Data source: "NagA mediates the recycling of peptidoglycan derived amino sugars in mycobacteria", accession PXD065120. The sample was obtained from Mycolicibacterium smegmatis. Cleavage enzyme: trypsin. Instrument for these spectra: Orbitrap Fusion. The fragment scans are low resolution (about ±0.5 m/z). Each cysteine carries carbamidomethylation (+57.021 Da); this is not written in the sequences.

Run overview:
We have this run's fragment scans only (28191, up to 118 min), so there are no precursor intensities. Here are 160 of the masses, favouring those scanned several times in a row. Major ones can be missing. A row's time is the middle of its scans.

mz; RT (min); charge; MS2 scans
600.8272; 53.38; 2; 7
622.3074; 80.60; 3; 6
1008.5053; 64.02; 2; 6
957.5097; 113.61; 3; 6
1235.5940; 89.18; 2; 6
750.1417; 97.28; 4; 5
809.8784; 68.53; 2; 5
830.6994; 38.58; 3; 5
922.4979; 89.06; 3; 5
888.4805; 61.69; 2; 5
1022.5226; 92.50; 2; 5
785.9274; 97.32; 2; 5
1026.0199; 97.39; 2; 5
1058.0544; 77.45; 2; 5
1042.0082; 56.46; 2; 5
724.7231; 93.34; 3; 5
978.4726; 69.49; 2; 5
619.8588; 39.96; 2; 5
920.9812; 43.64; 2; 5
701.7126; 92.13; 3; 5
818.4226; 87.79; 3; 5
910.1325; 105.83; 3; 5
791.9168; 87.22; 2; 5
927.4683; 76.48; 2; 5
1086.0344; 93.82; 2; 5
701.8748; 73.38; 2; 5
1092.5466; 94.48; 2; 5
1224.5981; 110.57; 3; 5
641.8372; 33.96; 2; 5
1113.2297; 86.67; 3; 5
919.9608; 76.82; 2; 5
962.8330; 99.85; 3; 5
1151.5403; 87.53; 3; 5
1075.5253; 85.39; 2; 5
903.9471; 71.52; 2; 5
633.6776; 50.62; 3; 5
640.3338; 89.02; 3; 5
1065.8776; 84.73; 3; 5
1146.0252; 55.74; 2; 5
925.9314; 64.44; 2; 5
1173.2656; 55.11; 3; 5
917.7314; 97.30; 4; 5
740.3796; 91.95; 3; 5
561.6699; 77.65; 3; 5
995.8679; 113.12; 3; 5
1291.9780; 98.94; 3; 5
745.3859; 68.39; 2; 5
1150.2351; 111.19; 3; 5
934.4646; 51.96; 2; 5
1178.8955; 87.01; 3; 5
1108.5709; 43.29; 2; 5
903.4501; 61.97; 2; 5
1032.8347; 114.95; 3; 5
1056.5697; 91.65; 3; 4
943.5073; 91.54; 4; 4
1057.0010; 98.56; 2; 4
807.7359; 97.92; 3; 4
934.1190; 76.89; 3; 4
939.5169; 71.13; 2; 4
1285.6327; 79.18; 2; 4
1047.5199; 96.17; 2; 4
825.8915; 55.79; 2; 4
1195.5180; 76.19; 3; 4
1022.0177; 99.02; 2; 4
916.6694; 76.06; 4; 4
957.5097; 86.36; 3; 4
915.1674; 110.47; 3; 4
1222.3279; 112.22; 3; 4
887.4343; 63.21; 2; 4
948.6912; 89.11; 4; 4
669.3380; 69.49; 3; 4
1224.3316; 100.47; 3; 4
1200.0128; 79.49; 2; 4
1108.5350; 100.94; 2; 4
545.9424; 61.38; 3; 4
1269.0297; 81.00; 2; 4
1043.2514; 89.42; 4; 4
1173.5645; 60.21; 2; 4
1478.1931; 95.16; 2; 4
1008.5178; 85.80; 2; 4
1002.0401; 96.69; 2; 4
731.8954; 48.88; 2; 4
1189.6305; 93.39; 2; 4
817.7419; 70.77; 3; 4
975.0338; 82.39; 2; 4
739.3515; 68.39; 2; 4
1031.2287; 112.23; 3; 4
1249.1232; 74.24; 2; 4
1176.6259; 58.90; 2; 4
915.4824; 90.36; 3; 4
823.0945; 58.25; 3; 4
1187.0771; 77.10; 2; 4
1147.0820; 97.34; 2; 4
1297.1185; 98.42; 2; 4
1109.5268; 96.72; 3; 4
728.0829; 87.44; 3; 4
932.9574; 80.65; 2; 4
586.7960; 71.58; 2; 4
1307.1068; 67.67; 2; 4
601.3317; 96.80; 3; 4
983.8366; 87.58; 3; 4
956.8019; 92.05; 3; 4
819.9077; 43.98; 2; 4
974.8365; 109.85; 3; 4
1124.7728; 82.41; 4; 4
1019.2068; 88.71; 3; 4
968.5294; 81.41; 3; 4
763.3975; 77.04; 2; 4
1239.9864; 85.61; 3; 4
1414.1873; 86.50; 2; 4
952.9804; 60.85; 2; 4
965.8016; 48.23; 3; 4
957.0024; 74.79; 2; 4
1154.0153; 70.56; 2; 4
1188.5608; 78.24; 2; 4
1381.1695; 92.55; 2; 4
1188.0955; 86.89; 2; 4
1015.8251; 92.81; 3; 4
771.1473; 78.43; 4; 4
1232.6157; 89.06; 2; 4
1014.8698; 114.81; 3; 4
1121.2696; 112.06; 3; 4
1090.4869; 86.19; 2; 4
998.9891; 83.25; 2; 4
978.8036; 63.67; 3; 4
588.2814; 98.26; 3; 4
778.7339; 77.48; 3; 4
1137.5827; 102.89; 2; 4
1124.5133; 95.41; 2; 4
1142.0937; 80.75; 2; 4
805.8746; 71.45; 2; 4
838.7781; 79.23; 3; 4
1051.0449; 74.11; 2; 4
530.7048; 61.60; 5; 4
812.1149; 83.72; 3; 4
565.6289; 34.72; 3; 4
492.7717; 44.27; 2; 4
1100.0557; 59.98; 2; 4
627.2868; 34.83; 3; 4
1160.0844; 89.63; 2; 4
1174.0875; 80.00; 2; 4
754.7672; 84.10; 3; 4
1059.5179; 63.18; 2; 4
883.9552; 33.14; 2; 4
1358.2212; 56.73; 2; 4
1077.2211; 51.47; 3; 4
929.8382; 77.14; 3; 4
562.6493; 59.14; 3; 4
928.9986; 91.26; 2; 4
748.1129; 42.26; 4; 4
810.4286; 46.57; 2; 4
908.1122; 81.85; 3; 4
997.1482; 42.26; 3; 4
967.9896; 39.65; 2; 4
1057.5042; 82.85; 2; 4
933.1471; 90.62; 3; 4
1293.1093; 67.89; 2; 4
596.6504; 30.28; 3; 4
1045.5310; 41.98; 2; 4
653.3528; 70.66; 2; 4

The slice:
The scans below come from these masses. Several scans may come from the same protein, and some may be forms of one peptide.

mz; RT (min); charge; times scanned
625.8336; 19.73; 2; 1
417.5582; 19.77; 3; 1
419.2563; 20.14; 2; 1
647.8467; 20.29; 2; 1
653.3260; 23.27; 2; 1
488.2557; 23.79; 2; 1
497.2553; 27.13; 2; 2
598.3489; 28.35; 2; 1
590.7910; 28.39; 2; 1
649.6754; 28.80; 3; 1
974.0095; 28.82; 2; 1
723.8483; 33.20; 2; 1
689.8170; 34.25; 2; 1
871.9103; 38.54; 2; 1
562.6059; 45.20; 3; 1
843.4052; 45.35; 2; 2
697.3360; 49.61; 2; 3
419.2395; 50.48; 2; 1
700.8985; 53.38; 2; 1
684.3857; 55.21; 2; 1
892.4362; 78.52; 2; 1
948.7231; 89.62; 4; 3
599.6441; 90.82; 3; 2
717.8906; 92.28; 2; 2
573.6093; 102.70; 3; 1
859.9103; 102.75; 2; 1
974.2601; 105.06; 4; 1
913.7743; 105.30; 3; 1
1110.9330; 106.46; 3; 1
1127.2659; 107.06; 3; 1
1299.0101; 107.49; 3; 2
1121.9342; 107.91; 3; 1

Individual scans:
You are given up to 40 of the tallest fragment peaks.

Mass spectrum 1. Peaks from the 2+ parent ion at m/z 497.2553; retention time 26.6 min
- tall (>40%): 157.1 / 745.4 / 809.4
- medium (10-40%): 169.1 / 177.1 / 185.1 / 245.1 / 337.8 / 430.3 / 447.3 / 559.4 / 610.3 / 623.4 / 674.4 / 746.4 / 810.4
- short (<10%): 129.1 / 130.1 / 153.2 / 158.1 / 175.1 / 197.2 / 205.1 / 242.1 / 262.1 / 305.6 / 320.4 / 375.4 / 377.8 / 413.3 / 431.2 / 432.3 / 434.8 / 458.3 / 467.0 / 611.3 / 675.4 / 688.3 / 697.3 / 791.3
Possible identities:
1. AIGETM[+15.9949]LSR, 99%
Peak labels:
* 157.1 = a2
* 175.1 = y1
* 185.1 = b2
* 242.1 = b3
* 245.1 = y2-NH3
* 262.1 = y2
* 623.4 = y5
* 809.4 = y7
* 810.4 = y7 M+1

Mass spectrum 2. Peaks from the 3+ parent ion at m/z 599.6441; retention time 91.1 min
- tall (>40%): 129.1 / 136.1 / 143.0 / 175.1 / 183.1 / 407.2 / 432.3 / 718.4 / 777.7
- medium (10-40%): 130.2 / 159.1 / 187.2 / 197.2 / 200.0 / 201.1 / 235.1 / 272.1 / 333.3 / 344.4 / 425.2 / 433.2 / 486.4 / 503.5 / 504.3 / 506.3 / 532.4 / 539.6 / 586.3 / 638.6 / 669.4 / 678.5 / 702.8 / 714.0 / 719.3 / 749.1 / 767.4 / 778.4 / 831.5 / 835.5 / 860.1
Possible identities:
1. AAEFILGYTIGNDVSAR, 99%
Peak labels:
* 136.1 = imm Y
* 143.0 = b2
* 175.1 = y1
* 272.1 = b3
* 333.3 = y3
* 432.3 = y4
* 532.4 = b5
* 718.4 = y7
* 719.3 = y7 M+1
* 767.4 = b15-H2O++
* 831.5 = y8

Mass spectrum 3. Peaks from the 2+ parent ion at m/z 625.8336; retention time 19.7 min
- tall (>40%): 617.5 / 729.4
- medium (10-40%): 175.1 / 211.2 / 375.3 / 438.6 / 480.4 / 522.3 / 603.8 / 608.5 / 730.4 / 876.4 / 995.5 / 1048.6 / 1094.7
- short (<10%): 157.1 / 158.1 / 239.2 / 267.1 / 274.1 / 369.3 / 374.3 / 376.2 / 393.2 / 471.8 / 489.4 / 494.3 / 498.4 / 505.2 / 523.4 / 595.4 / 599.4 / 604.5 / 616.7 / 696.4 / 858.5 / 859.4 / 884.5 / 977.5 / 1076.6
Possible identities:
1. RVHEPQETVR, 99%
Peak labels:
* 157.1 = y1-H2O
* 175.1 = y1
* 239.2 = b2-NH3
* 274.1 = y2
* 374.3 = b6++
* 375.3 = y3 or b3-H2O
* 393.2 = b3
* 489.4 = b8++ or y8-H2O++
* 494.3 = a4
* 498.4 = y8++
* 505.2 = b4-NH3
* 522.3 = b4
* 523.4 = b4 M+1
* 616.7 = precursor-H2O++
* 729.4 = y6
* 858.5 = y7
* 876.4 = b7
* 995.5 = y8
* 1048.6 = a9
* 1076.6 = b9
* 1094.7 = y9

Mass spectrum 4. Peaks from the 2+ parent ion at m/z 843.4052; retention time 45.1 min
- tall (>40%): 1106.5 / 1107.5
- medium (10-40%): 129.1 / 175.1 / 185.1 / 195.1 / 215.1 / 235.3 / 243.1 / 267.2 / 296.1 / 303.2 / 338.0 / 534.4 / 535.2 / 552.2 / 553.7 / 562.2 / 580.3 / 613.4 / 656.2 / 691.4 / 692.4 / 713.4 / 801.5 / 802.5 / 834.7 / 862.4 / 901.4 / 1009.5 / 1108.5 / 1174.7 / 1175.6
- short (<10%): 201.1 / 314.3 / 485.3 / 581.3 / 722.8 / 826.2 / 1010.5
Possible identities:
1. EIAEHPFGNPNFTGR, 99%
Peak labels:
* 175.1 = y1
* 215.1 = a2 or y2-NH3
* 243.1 = b2
* 296.1 = b3-H2O
* 314.3 = b3
* 552.2 = a5
* 562.2 = b5-H2O
* 580.3 = b5
* 691.4 = y6
* 834.7 = precursor-H2O++
* 862.4 = y8
* 1009.5 = y9
* 1106.5 = y10
* 1107.5 = y10 M+1

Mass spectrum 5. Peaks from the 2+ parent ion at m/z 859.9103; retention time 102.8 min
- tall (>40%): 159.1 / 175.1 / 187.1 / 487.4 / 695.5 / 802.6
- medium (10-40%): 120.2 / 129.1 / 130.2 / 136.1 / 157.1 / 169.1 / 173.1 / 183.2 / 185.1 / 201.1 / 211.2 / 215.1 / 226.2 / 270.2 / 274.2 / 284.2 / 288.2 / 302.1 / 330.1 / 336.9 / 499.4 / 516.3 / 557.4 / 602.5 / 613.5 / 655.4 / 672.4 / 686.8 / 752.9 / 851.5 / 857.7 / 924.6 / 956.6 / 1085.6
Possible identities:
1. DVDWTEWDDLLRR, 99%
Peak labels:
* 157.1 = y1-H2O
* 159.1 = imm W
* 175.1 = y1
* 187.1 = a2
* 215.1 = b2
* 302.1 = a3
* 330.1 = b3
* 487.4 = y7++
* 516.3 = b4
* 557.4 = y4
* 602.5 = y9++
* 655.4 = y5-NH3
* 672.4 = y5
* 695.5 = y10++
* 752.9 = y11++
* 802.6 = y12++
* 1085.6 = y8-NH3

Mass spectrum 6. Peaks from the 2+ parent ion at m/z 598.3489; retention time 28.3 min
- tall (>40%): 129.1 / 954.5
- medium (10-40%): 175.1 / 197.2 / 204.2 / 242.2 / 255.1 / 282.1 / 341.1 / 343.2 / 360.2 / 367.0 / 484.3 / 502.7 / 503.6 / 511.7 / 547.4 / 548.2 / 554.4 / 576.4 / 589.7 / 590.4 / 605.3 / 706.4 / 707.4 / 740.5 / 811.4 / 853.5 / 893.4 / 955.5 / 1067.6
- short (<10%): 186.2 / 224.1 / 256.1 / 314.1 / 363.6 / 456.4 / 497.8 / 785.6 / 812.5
Possible identities:
1. RLADAGAVVAPR, 90%
Peak labels:
* 129.1 = a1
* 175.1 = y1
* 242.2 = a2
* 255.1 = y2-NH3
* 341.1 = b3
* 343.2 = y3
* 456.4 = b4
* 589.7 = precursor-H2O++
* 740.5 = y8
* 853.5 = b9

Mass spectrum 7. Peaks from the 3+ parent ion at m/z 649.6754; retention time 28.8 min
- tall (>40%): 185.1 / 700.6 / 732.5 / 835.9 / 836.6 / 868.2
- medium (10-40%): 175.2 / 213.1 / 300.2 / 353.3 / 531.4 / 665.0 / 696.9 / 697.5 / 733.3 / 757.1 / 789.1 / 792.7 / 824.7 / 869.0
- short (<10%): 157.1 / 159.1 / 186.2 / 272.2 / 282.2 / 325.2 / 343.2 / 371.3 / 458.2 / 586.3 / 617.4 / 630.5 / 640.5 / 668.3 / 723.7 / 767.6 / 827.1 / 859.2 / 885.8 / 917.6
Possible identities:
1. LVSAIAGGRPM[+15.9949]YEKPADR, 99%
Peak labels:
* 157.1 = y1-H2O
* 175.2 = y1
* 185.1 = a2
* 213.1 = b2
* 282.2 = b3-H2O
* 300.2 = b3
* 353.3 = b4-H2O
* 371.3 = b4
* 458.2 = y4
* 586.3 = y5
* 668.3 = y11++
* 696.9 = y12++
* 732.5 = y13++
* 789.1 = y14++
* 824.7 = y15++
* 868.2 = y16++
* 917.6 = y17++

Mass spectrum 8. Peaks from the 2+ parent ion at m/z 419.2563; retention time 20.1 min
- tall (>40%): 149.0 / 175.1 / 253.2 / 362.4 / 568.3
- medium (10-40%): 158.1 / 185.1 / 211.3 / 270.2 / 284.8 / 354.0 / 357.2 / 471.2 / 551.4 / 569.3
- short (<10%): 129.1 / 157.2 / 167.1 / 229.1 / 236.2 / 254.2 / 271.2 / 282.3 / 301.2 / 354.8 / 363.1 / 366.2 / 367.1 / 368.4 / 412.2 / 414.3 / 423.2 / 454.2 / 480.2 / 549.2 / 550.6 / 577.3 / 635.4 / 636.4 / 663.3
Possible identities:
1. LRPPQAR, 98%
Peak labels:
* 157.2 = y1-H2O
* 158.1 = y1-NH3
* 175.1 = y1
* 229.1 = y2-NH3
* 236.2 = y4++
* 253.2 = b2-NH3
* 270.2 = b2
* 284.8 = y5++
* 357.2 = y3-NH3
* 367.1 = b3
* 454.2 = y4-NH3
* 471.2 = y4
* 568.3 = y5
* 569.3 = y5 M+1
* 635.4 = a6
* 663.3 = b6

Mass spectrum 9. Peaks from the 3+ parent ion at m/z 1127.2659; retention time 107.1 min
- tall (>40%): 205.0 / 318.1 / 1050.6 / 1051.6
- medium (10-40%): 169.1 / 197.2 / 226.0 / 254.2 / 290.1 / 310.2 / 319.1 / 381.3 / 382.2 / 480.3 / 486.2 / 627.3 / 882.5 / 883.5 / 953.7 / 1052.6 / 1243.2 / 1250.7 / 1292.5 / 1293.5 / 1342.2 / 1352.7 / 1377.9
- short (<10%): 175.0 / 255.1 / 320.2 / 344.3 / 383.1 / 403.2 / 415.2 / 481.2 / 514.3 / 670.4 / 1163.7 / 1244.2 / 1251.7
Possible identities:
1. M[+15.9949]GLPVLAVVGYAQSFADGVHTSIPAPGLGALGAAR, 90%
Peak labels:
* 175.0 = y1
* 205.0 = b2
* 290.1 = a3
* 318.1 = b3
* 415.2 = b4
* 486.2 = a5
* 514.3 = b5
* 627.3 = b6
* 670.4 = a7
* 882.5 = y10
* 883.5 = y10 M+1
* 953.7 = y11 or b10
* 1050.6 = y12
* 1163.7 = y13
* 1250.7 = y14
* 1251.7 = y14 M+1
* 1292.5 = y27++

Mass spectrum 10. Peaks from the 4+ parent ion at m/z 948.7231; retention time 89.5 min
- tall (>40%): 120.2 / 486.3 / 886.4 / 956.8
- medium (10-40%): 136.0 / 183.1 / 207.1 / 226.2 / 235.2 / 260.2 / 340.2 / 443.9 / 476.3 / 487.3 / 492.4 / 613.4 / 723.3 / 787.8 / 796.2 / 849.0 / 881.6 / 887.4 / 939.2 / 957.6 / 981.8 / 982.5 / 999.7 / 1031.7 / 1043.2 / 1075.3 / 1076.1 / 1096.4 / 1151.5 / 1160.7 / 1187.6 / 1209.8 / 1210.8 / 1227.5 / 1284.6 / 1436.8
Possible identities:
1. FSGTSPDGHLVEFVEYDPQIHPFLVGTQAHPELK, 90%
Peak labels:
* 120.2 = imm F
* 136.0 = imm Y
* 207.1 = a2
* 235.2 = b2
* 260.2 = y2
* 443.9 = b9++
* 486.3 = y4
* 487.3 = y4 M+1
* 787.8 = y14++
* 886.4 = b9
* 887.4 = b9 M+1
* 956.8 = y17++
* 999.7 = b10
* 1209.8 = y21++
* 1227.5 = b12
* 1436.8 = y13

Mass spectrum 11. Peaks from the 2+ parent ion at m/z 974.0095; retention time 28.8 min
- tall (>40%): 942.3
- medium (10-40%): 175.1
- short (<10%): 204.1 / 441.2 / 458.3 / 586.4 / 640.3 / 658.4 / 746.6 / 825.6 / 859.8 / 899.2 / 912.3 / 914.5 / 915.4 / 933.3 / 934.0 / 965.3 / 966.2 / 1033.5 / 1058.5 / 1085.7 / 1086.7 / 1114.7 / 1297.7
The same neutral mass as scan 7, at another charge and at about the same time. The peaks in common include that scan's y1, y4 and y5.
Possible identities:
1. LVSAIAGGRPM[+15.9949]YEKPADR, 60%
Peak labels:
* 175.1 = y1
* 458.3 = y4
* 586.4 = y5
* 825.6 = b9
* 965.3 = precursor-H2O++

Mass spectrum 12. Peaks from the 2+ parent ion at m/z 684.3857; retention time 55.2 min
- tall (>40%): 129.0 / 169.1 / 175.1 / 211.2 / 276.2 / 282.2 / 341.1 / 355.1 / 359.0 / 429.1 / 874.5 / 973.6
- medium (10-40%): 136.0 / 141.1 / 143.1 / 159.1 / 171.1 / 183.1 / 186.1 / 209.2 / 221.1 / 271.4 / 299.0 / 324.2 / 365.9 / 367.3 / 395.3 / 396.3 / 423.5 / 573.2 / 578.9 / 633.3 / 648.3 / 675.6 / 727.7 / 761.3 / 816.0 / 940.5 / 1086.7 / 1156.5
Possible identities:
1. APLLVIQGANDTR, 99%
Peak labels:
* 141.1 = a2
* 169.1 = b2
* 175.1 = y1
* 276.2 = y2
* 282.2 = b3
* 367.3 = a4
* 395.3 = b4
* 633.3 = y6
* 675.6 = precursor-H2O++
* 761.3 = y7
* 874.5 = y8
* 973.6 = y9
* 1086.7 = y10

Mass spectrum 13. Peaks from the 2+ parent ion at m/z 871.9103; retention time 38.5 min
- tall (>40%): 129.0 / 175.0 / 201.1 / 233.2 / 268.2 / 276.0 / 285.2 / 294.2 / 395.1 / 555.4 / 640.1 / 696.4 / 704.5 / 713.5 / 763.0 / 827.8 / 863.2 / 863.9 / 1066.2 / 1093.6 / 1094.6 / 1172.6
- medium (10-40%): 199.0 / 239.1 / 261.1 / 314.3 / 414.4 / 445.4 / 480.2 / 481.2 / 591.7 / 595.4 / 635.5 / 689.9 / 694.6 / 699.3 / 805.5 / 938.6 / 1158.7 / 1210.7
Possible identities:
1. ASERGSDAMGFTGTVTR, 50%
2. HGVWPEPFDSDLSTR, 10%
Different peptides fit this precursor.
Peak labels for the first candidate:
* 175.0 = y1
* 276.0 = y2
* 863.2 = precursor-H2O++
* 1210.7 = b12

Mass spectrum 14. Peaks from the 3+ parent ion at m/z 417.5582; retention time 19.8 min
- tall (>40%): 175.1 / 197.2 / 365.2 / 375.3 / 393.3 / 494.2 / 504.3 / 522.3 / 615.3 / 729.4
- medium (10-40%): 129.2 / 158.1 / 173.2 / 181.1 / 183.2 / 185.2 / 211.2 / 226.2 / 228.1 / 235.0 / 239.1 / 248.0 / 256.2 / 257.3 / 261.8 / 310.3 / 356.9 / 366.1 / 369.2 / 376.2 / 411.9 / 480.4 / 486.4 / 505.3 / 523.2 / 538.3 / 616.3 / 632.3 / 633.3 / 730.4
Same neutral mass as scan 3, at another charge and at about the same time. Recurring here: scan 3's b3, b4, y1 and y6.
Possible identities:
1. RVHEPQETVR, 99%
Peak labels:
* 129.2 = a1
* 158.1 = y1-NH3
* 175.1 = y1
* 197.2 = b3++
* 228.1 = a2
* 256.2 = b2
* 261.8 = b4++
* 310.3 = b5++
* 365.2 = y6++ or a3
* 375.3 = y3
* 393.3 = b3
* 411.9 = precursor-H2O+++
* 480.4 = b8-H2O++
* 504.3 = y4
* 522.3 = b4
* 523.2 = b4 M+1
* 632.3 = y5
* 633.3 = y5 M+1
* 729.4 = y6

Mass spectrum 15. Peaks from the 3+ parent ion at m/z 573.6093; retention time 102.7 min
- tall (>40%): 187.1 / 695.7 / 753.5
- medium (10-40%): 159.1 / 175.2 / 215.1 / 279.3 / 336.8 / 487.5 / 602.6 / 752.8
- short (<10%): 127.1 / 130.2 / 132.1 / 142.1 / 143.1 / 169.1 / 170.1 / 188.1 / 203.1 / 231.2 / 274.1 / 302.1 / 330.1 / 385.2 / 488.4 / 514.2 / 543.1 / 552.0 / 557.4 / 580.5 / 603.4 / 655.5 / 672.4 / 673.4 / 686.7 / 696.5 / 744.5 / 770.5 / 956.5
Same neutral mass as scan 5, in a different charge state and at about the same time. Shared peaks include scan 5's b3, y1, y4, y5, y7++, y9++, y10++ and y11++.
Possible identities:
1. DVDWTEWDDLLRR, 99%
Peak labels:
* 159.1 = imm W
* 175.2 = y1
* 187.1 = a2
* 215.1 = b2
* 279.3 = y4++
* 302.1 = a3
* 330.1 = b3
* 336.8 = y5++
* 385.2 = y6-H2O++
* 487.5 = y7++
* 552.0 = y8++
* 557.4 = y4
* 602.6 = y9++
* 655.5 = y5-NH3
* 672.4 = y5
* 695.7 = y10++
* 752.8 = y11++
* 770.5 = y6-NH3
* 956.5 = y7-NH3

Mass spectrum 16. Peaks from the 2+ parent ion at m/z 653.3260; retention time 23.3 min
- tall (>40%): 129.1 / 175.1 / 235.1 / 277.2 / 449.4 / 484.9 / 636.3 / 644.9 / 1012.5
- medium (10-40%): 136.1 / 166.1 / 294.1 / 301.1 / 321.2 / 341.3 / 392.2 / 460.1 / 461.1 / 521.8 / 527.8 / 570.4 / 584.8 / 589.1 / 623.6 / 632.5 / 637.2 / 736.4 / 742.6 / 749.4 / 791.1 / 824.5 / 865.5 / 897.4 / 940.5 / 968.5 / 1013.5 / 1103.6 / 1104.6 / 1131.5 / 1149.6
Possible identities:
1. HRFEVNNAYR, 99%
Peak labels:
* 136.1 = imm Y
* 175.1 = y1
* 277.2 = b2-NH3
* 294.1 = b2
* 321.2 = y2-NH3
* 392.2 = y3-NH3 or b6++
* 449.4 = b7++
* 484.9 = b8++
* 570.4 = b4
* 584.8 = y9++
* 736.4 = y6
* 865.5 = y7
* 897.4 = b7
* 940.5 = a8
* 968.5 = b8
* 1012.5 = y8
* 1013.5 = y8 M+1
* 1103.6 = a9
* 1131.5 = b9

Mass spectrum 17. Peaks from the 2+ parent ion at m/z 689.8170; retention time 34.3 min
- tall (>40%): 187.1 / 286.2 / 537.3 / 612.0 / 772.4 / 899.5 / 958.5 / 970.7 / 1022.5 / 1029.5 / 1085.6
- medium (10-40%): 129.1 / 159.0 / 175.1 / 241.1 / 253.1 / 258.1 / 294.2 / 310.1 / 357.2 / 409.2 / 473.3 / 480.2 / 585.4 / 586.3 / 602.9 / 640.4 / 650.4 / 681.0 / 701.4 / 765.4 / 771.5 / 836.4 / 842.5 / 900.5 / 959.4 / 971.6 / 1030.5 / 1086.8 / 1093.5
Possible identities:
1. DAVAGEADLGGTM[+15.9949]R, 99%
Peak labels:
* 159.0 = a2
* 175.1 = y1
* 187.1 = b2
* 258.1 = a3
* 286.2 = b3
* 357.2 = b4
* 480.2 = y4
* 537.3 = y5
* 650.4 = y6
* 681.0 = precursor-H2O++
* 701.4 = a8
* 765.4 = y7
* 836.4 = y8
* 842.5 = b9
* 899.5 = b10
* 900.5 = b10 M+1
* 1022.5 = y10
* 1093.5 = y11

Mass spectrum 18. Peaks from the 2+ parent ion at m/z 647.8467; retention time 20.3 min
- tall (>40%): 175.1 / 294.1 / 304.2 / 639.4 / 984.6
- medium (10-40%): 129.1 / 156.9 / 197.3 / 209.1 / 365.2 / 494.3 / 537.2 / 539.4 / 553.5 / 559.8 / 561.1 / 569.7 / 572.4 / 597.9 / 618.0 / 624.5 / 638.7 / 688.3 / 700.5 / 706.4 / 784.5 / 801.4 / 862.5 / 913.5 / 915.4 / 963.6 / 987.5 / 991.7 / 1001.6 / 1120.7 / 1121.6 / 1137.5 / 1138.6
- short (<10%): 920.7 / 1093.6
Possible identities:
1. VGHAEIVREER, 99%
Peak labels:
* 129.1 = a2
* 156.9 = b2
* 175.1 = y1
* 294.1 = b3
* 304.2 = y2
* 365.2 = b4
* 494.3 = b5
* 561.1 = b10++ or y9-H2O++
* 569.7 = y9++
* 572.4 = y4-NH3
* 638.7 = precursor-H2O++
* 688.3 = y5
* 706.4 = b7
* 784.5 = y6-NH3
* 801.4 = y6
* 862.5 = b8
* 913.5 = y7-NH3
* 991.7 = b9
* 1001.6 = y8
* 1120.7 = b10
* 1121.6 = b10 M+1
* 1138.6 = y9

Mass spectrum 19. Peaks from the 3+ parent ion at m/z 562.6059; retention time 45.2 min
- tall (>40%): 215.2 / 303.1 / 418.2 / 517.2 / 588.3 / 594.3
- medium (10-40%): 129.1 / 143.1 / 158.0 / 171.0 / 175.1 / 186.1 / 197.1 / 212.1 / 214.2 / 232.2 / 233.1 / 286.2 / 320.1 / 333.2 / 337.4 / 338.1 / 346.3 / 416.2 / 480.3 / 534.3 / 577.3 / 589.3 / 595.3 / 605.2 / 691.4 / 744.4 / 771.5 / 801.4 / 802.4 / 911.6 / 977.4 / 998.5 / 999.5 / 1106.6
The same neutral mass as scan 4, at another charge and at about the same time. Shared peaks include scan 4's y1, y6 and y10.
Possible identities:
1. EIAEHPFGNPNFTGR, 99%
Peak labels:
* 175.1 = y1
* 214.2 = y2-H2O
* 215.2 = a2
* 232.2 = y2
* 286.2 = a3
* 333.2 = y3
* 346.3 = y6++
* 480.3 = y4
* 577.3 = y5-NH3
* 594.3 = y5
* 595.3 = y5 M+1
* 691.4 = y6
* 977.4 = b9-H2O
* 1106.6 = y10

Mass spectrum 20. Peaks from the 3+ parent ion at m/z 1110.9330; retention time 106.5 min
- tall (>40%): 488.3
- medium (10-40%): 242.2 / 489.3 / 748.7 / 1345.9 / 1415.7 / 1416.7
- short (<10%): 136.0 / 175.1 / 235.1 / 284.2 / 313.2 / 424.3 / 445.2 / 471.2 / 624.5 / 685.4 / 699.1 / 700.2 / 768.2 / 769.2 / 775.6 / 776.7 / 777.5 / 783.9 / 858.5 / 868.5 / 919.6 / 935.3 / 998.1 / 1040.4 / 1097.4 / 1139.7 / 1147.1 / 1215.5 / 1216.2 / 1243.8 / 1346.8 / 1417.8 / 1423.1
Possible identities:
1. AGLVTSLGFGHVSGLVALVHPEAFIAALDPSER, 90%
Peak labels:
* 175.1 = y1
* 242.2 = b3
* 313.2 = a4
* 424.3 = b5-H2O
* 471.2 = y4-NH3
* 488.3 = y4
* 489.3 = y4 M+1
* 624.5 = b7-H2O
* 699.1 = b15++
* 748.7 = b16++
* 783.9 = b17++
* 858.5 = y8
* 998.1 = b21-H2O++
* 1040.4 = b11
* 1139.7 = b12
* 1415.7 = y13
* 1416.7 = y13 M+1

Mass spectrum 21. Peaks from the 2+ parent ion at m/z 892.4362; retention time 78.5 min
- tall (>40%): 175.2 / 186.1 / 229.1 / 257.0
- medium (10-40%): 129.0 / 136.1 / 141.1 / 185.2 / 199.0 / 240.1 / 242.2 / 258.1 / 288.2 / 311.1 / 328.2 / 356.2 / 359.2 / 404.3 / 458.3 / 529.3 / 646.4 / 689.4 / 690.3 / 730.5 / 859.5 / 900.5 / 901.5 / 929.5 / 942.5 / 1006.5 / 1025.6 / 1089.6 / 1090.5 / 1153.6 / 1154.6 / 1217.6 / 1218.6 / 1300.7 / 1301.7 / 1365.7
Possible identities:
1. GGAAVFQM[+15.9949]M[+15.9949]GLCQILR, 99%
Peak labels:
* 175.2 = y1
* 186.1 = b3
* 229.1 = a4
* 240.1 = b4-NH3
* 257.0 = b4
* 288.2 = y2
* 328.2 = a5
* 356.2 = b5
* 529.3 = y4
* 689.4 = y5
* 690.3 = y5 M+1
* 859.5 = y7
* 1006.5 = y8
* 1153.6 = y9
* 1154.6 = y9 M+1
* 1365.7 = b13-H2O

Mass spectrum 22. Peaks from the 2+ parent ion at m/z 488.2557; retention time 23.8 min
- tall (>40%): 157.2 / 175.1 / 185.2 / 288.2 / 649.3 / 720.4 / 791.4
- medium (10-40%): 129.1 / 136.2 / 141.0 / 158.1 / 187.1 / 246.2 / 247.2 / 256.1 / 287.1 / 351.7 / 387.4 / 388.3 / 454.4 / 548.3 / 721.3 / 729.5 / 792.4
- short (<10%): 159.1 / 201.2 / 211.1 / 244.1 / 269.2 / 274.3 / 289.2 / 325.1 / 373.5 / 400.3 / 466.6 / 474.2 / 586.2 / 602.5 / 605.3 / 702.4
Possible identities:
1. ALAATCGGVR, 99%
Peak labels:
* 157.2 = a2
* 175.1 = y1
* 185.2 = b2
* 256.1 = b3
* 274.3 = y2
* 325.1 = y6++
* 387.4 = y8-H2O++
* 388.3 = y4
* 548.3 = y5
* 649.3 = y6
* 720.4 = y7
* 721.3 = y7 M+1
* 791.4 = y8
* 792.4 = y8 M+1

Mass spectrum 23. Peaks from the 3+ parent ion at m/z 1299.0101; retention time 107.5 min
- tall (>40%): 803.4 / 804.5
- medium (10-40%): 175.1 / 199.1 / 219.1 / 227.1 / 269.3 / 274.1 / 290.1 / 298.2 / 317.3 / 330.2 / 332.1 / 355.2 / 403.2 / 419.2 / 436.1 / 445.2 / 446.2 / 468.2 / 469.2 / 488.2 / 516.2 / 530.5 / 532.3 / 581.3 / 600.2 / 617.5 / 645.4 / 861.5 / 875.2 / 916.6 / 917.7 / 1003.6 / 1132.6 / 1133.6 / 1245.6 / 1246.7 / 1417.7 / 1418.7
Possible identities:
1. ILAM[+15.9949]AEPDAAGVRPDVVITEVGGTVGDIESLPFLEAAR, 90%
Peak labels:
* 175.1 = y1
* 199.1 = a2
* 227.1 = b2
* 298.2 = b3
* 317.3 = y3
* 445.2 = b4
* 446.2 = y4
* 488.2 = a5
* 516.2 = b5
* 645.4 = b6
* 803.4 = y7
* 861.5 = b17++
* 916.6 = y8
* 917.7 = y8 M+1
* 1003.6 = y9
* 1132.6 = y10
* 1245.6 = y11
* 1246.7 = y11 M+1
* 1417.7 = y13
* 1418.7 = y13 M+1

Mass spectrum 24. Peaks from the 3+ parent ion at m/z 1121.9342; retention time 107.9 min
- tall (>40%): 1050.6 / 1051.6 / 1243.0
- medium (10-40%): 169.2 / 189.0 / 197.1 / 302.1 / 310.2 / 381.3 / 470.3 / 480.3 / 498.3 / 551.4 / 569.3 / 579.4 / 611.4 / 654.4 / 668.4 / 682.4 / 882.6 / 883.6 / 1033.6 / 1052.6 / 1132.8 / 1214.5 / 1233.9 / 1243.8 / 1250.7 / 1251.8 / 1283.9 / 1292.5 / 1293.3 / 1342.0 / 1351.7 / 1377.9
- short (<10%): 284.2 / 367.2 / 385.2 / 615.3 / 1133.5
Against scan 9, the neutral mass is about 16.00 Da lighter. Recurring here: scan 9's y10, y12, y14 and y27++. Shifted by that mass: that scan's b2 to 189.0, b3 to 302.1, b5 to 498.3, b6 to 611.4.
Possible identities:
1. MGLPVLAVVGYAQSFADGVHTSIPAPGLGALGAAR, 90%
Peak labels:
* 189.0 = b2
* 284.2 = b3-H2O
* 302.1 = b3
* 381.3 = b4-H2O
* 470.3 = y5-NH3 or a5
* 480.3 = b5-H2O
* 498.3 = b5
* 611.4 = b6
* 615.3 = y7
* 682.4 = b7
* 882.6 = y10
* 883.6 = y10 M+1
* 1050.6 = y12
* 1051.6 = y12 M+1
* 1132.8 = y24++
* 1214.5 = y25++
* 1243.0 = y26++
* 1250.7 = y14
* 1251.8 = y14 M+1
* 1292.5 = y27++
* 1342.0 = y28++
* 1351.7 = y15

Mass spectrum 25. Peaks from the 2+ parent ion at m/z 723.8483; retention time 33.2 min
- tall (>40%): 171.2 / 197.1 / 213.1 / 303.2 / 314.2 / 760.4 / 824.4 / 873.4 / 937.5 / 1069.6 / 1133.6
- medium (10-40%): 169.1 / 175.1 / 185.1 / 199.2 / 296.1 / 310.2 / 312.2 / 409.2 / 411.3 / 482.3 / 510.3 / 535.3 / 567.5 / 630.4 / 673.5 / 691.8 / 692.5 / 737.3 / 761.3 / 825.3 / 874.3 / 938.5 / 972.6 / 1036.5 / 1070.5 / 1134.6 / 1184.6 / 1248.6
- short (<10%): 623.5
Possible identities:
1. TPDPVISTM[+15.9949]ADQR, 99%
Peak labels:
* 171.2 = a2
* 175.1 = y1
* 199.2 = b2
* 296.1 = b3-H2O
* 303.2 = y2
* 314.2 = b3
* 411.3 = b4
* 482.3 = a5
* 510.3 = b5
* 567.5 = y10++
* 623.5 = b6
* 673.5 = y12++
* 692.5 = b7-H2O
* 737.3 = y6
* 824.4 = y7
* 825.3 = y7 M+1
* 937.5 = y8
* 938.5 = y8 M+1
* 1036.5 = y9
* 1133.6 = y10
* 1134.6 = y10 M+1
* 1248.6 = y11

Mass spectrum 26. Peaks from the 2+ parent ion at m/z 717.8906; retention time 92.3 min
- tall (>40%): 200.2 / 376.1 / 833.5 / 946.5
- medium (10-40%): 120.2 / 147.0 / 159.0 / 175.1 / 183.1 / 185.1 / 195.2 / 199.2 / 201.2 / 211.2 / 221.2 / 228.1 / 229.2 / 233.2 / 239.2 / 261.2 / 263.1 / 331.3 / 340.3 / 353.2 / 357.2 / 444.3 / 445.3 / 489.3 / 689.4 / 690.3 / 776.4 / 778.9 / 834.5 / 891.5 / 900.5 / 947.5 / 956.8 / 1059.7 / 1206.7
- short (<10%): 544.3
Possible identities:
1. IDFILGSPAFAQR, 99%
Peak labels:
* 120.2 = imm F
* 175.1 = y1
* 211.2 = b2-H2O
* 229.2 = b2
* 357.2 = y3-NH3
* 376.1 = b3
* 489.3 = b4
* 689.4 = y6
* 690.3 = y6 M+1
* 776.4 = y7
* 833.5 = y8
* 834.5 = y8 M+1
* 946.5 = y9
* 947.5 = y9 M+1
* 1059.7 = y10
* 1206.7 = y11

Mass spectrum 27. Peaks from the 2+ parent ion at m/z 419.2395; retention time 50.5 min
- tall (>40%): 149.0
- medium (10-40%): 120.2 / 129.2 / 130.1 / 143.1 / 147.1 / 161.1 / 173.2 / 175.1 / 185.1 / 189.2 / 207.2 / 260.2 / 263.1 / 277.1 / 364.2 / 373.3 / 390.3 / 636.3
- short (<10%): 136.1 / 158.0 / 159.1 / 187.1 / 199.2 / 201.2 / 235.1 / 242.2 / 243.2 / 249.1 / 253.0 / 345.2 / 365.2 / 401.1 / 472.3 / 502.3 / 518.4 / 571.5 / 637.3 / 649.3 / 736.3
Possible identities:
1. TSFELLK, 99%
Peak labels:
* 120.2 = imm F
* 129.2 = y1-H2O
* 130.1 = y1-NH3
* 147.1 = y1
* 161.1 = a2
* 189.2 = b2
* 242.2 = y2-H2O
* 243.2 = y2-NH3
* 260.2 = y2
* 373.3 = y3
* 502.3 = y4
* 649.3 = y5
* 736.3 = y6

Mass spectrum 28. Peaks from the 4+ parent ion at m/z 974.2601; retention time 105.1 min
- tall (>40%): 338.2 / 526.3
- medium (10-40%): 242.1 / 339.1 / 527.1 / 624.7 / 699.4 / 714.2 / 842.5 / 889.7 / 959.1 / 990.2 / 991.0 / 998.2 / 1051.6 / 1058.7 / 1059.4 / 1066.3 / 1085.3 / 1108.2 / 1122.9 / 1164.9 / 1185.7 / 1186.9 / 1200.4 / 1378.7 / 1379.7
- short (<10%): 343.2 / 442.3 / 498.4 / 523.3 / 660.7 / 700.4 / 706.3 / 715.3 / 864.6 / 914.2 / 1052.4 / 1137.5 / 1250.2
Possible identities:
1. AGLVTSLGFGHVSGLVALVHPEAFIAALDPSEREDYR, 90%
Peak labels:
* 242.1 = b3
* 338.2 = y2
* 442.3 = b5
* 526.3 = y8++
* 699.4 = b8
* 706.3 = y18+++
* 990.2 = y17++
* 998.2 = b21-H2O++ or y27+++
* 1051.6 = y8
* 1052.4 = y8 M+1
* 1058.7 = y18++
* 1066.3 = y29+++
* 1085.3 = y30+++
* 1108.2 = y19++
* 1122.9 = y31+++
* 1164.9 = y20++
* 1200.4 = y21++
* 1378.7 = b15-H2O or y25++

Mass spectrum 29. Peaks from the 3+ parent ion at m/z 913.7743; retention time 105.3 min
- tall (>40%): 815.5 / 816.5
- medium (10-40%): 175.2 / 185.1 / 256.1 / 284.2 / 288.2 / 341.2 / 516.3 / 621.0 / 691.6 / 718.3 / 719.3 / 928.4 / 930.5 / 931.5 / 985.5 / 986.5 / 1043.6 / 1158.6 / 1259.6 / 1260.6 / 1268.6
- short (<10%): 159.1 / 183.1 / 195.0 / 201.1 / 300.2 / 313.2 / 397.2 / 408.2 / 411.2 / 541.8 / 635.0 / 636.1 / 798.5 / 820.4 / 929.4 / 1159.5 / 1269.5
Possible identities:
1. GHDTFCPLGPWIVTDLDPSDVELR, 99%
Peak labels:
* 159.1 = imm W
* 175.2 = y1
* 195.0 = b2
* 288.2 = y2
* 408.2 = b7++ or y7++
* 411.2 = b4
* 516.3 = y4
* 541.8 = b10++
* 635.0 = b11++
* 691.6 = b12++
* 718.3 = b6
* 719.3 = b6 M+1
* 798.5 = y7-NH3
* 815.5 = y7
* 816.5 = y7 M+1
* 820.4 = y14-H2O++
* 928.4 = b8
* 929.4 = b8 M+1
* 930.5 = y8
* 931.5 = y8 M+1
* 985.5 = b9
* 986.5 = b9 M+1
* 1043.6 = y9
* 1158.6 = y10
* 1159.5 = y10 M+1
* 1259.6 = y11
* 1260.6 = y11 M+1
* 1268.6 = b11
* 1269.5 = b11 M+1

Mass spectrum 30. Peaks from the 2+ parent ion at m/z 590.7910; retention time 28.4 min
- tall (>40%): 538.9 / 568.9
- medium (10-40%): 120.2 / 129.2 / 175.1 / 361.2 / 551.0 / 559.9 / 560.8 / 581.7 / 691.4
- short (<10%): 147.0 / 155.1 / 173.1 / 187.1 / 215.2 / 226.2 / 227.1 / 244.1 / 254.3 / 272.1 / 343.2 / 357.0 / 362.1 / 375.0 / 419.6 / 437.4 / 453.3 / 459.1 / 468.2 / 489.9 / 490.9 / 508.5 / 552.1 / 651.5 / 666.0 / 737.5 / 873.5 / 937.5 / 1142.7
Possible identities:
1. ATACRMLMAR, 99%
Peak labels:
* 155.1 = b2-H2O
* 173.1 = b2
* 175.1 = y1
* 226.2 = b3-H2O
* 227.1 = b3-NH3
* 244.1 = b3
* 559.9 = b5
* 581.7 = precursor-H2O++
* 691.4 = b6
* 937.5 = y7

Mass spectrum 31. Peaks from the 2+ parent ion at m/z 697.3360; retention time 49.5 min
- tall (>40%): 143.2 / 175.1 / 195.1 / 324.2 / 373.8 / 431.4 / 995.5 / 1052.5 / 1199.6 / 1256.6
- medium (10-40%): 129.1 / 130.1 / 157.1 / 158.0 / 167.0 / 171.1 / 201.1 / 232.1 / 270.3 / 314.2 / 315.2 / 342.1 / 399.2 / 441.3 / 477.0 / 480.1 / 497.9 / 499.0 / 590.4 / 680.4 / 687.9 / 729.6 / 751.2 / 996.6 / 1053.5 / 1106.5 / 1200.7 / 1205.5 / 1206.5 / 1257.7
Possible identities:
1. HGFGPFANEVYR, 99%
Peak labels:
* 157.1 = y1-H2O
* 158.0 = y1-NH3
* 167.0 = a2
* 175.1 = y1
* 195.1 = b2
* 314.2 = a3
* 324.2 = b3-H2O
* 342.1 = b3
* 399.2 = b4
* 680.4 = y5
* 995.5 = y8
* 996.6 = y8 M+1
* 1052.5 = y9
* 1053.5 = y9 M+1
* 1199.6 = y10
* 1200.7 = y10 M+1
* 1256.6 = y11
* 1257.7 = y11 M+1

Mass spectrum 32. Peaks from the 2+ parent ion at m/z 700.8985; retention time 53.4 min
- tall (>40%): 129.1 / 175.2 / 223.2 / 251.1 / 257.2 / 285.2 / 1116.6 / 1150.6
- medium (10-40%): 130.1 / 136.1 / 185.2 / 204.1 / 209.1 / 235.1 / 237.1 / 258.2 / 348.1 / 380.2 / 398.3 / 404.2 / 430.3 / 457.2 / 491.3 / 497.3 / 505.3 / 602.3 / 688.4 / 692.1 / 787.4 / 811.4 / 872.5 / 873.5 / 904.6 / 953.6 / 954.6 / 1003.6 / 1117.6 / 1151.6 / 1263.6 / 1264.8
Possible identities:
1. HLFVTGGVVSSLGK, 99%
Peak labels:
* 129.1 = y1-H2O
* 204.1 = y2
* 223.2 = a2
* 251.1 = b2
* 380.2 = b3-H2O
* 398.3 = b3
* 404.2 = y4
* 491.3 = y5
* 497.3 = b4
* 692.1 = precursor-H2O++
* 811.4 = b8
* 904.6 = y10
* 1003.6 = y11
* 1150.6 = y12
* 1151.6 = y12 M+1
* 1263.6 = y13
* 1264.8 = y13 M+1

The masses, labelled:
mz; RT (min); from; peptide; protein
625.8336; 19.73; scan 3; RVHEPQETVR; pyrG
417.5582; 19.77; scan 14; RVHEPQETVR; pyrG
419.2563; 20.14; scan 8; LRPPQAR; ansA
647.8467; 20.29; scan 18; VGHAEIVREER; xthA
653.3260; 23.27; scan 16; HRFEVNNAYR; pyrG
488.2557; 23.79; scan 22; ALAATCGGVR; xthA
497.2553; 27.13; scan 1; AIGETM[+15.9949]LSR; gabT
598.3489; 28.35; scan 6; RLADAGAVVAPR; ansA
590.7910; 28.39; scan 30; ATACRMLMAR; Uncharacterized protein (I7F7X8)
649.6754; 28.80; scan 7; LVSAIAGGRPM[+15.9949]YEKPADR; Fatty acid synthase (I7GCU8)
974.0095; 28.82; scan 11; LVSAIAGGRPM[+15.9949]YEKPADR (uncertain); Fatty acid synthase (I7GCU8), if the peptide is right
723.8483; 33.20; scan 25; TPDPVISTM[+15.9949]ADQR; pyrG
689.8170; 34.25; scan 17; DAVAGEADLGGTM[+15.9949]R; pyrG
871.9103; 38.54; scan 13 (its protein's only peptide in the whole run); ASERGSDAMGFTGTVTR (only a guess); ppe67, if the peptide is right (rests on one peptide)
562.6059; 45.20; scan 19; EIAEHPFGNPNFTGR; 5-carboxymethyl-2-hydroxymuconate delta-isomerase (A0QUY6)
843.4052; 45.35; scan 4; EIAEHPFGNPNFTGR; 5-carboxymethyl-2-hydroxymuconate delta-isomerase (A0QUY6)
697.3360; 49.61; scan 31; HGFGPFANEVYR; gabT
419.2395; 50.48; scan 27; TSFELLK; Peptidase (A0R3M2)
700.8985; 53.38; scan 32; HLFVTGGVVSSLGK; pyrG
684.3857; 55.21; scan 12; APLLVIQGANDTR; Peptidase (A0R3M2)
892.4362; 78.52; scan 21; GGAAVFQM[+15.9949]M[+15.9949]GLCQILR; Fatty acid synthase (I7GCU8)
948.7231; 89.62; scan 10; FSGTSPDGHLVEFVEYDPQIHPFLVGTQAHPELK; pyrG
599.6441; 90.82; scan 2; AAEFILGYTIGNDVSAR; 5-carboxymethyl-2-hydroxymuconate delta-isomerase (A0QUY6)
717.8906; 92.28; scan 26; IDFILGSPAFAQR; xthA
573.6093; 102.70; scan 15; DVDWTEWDDLLRR; pyrG
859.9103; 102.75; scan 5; DVDWTEWDDLLRR; pyrG
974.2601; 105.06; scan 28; AGLVTSLGFGHVSGLVALVHPEAFIAALDPSEREDYR; Fatty acid synthase (I7GCU8)
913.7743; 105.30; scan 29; GHDTFCPLGPWIVTDLDPSDVELR; 5-carboxymethyl-2-hydroxymuconate delta-isomerase (A0QUY6)
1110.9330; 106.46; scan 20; AGLVTSLGFGHVSGLVALVHPEAFIAALDPSER; Fatty acid synthase (I7GCU8)
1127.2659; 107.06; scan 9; M[+15.9949]GLPVLAVVGYAQSFADGVHTSIPAPGLGALGAAR; Fatty acid synthase (I7GCU8)
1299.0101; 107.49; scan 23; ILAM[+15.9949]AEPDAAGVRPDVVITEVGGTVGDIESLPFLEAAR; pyrG
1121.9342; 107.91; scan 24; MGLPVLAVVGYAQSFADGVHTSIPAPGLGALGAAR; Fatty acid synthase (I7GCU8)

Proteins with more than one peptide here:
- Scans 1 and 31: 2 peptides of 4-aminobutyrate aminotransferase (gabT, I7FWM6). These scans cover residues 179-190 and 350-358 of its 448 residues.
- Scans 2, 4, 19 and 29: 3 peptides of 5-carboxymethyl-2-hydroxymuconate delta-isomerase (MSMEG_2382, A0QUY6). These scans cover residues 28-42, 130-146 and 160-183 of its 259 residues.
- Scans 3, 5, 10, 14, 15, 16, 17, 23, 25 and 32: 8 peptides of CTP synthase (pyrG, A0QYQ7). These scans cover residues 14-27, 136-173, 285-306, 424-450, 479-488 and 498-531 of its 590 residues.
- Scans 6 and 8: 2 peptides of asparaginase (ansA, I7FDG6). These scans cover residues 281-299 of its 320 residues.
- Scans 7, 9, 20, 21, 24 and 28: 5 peptides of Fatty acid synthase (MSMEI_4637, I7GCU8). These scans cover residues 2831-2865, 2936-2951, 2991-3027 and 3041-3058 of its 3089 residues. Scan 11 may belong here too.
- Scans 12 and 27: 2 peptides of Peptidase (MSMEG_5523, A0R3M2). These scans cover residues 112-118 and 552-564 of its 617 residues.
- Scans 18, 22 and 26: 3 peptides of Exodeoxyribonuclease III protein XthA (xthA, I7F6R7). These scans cover residues 94-103 and 221-244 of its 260 residues.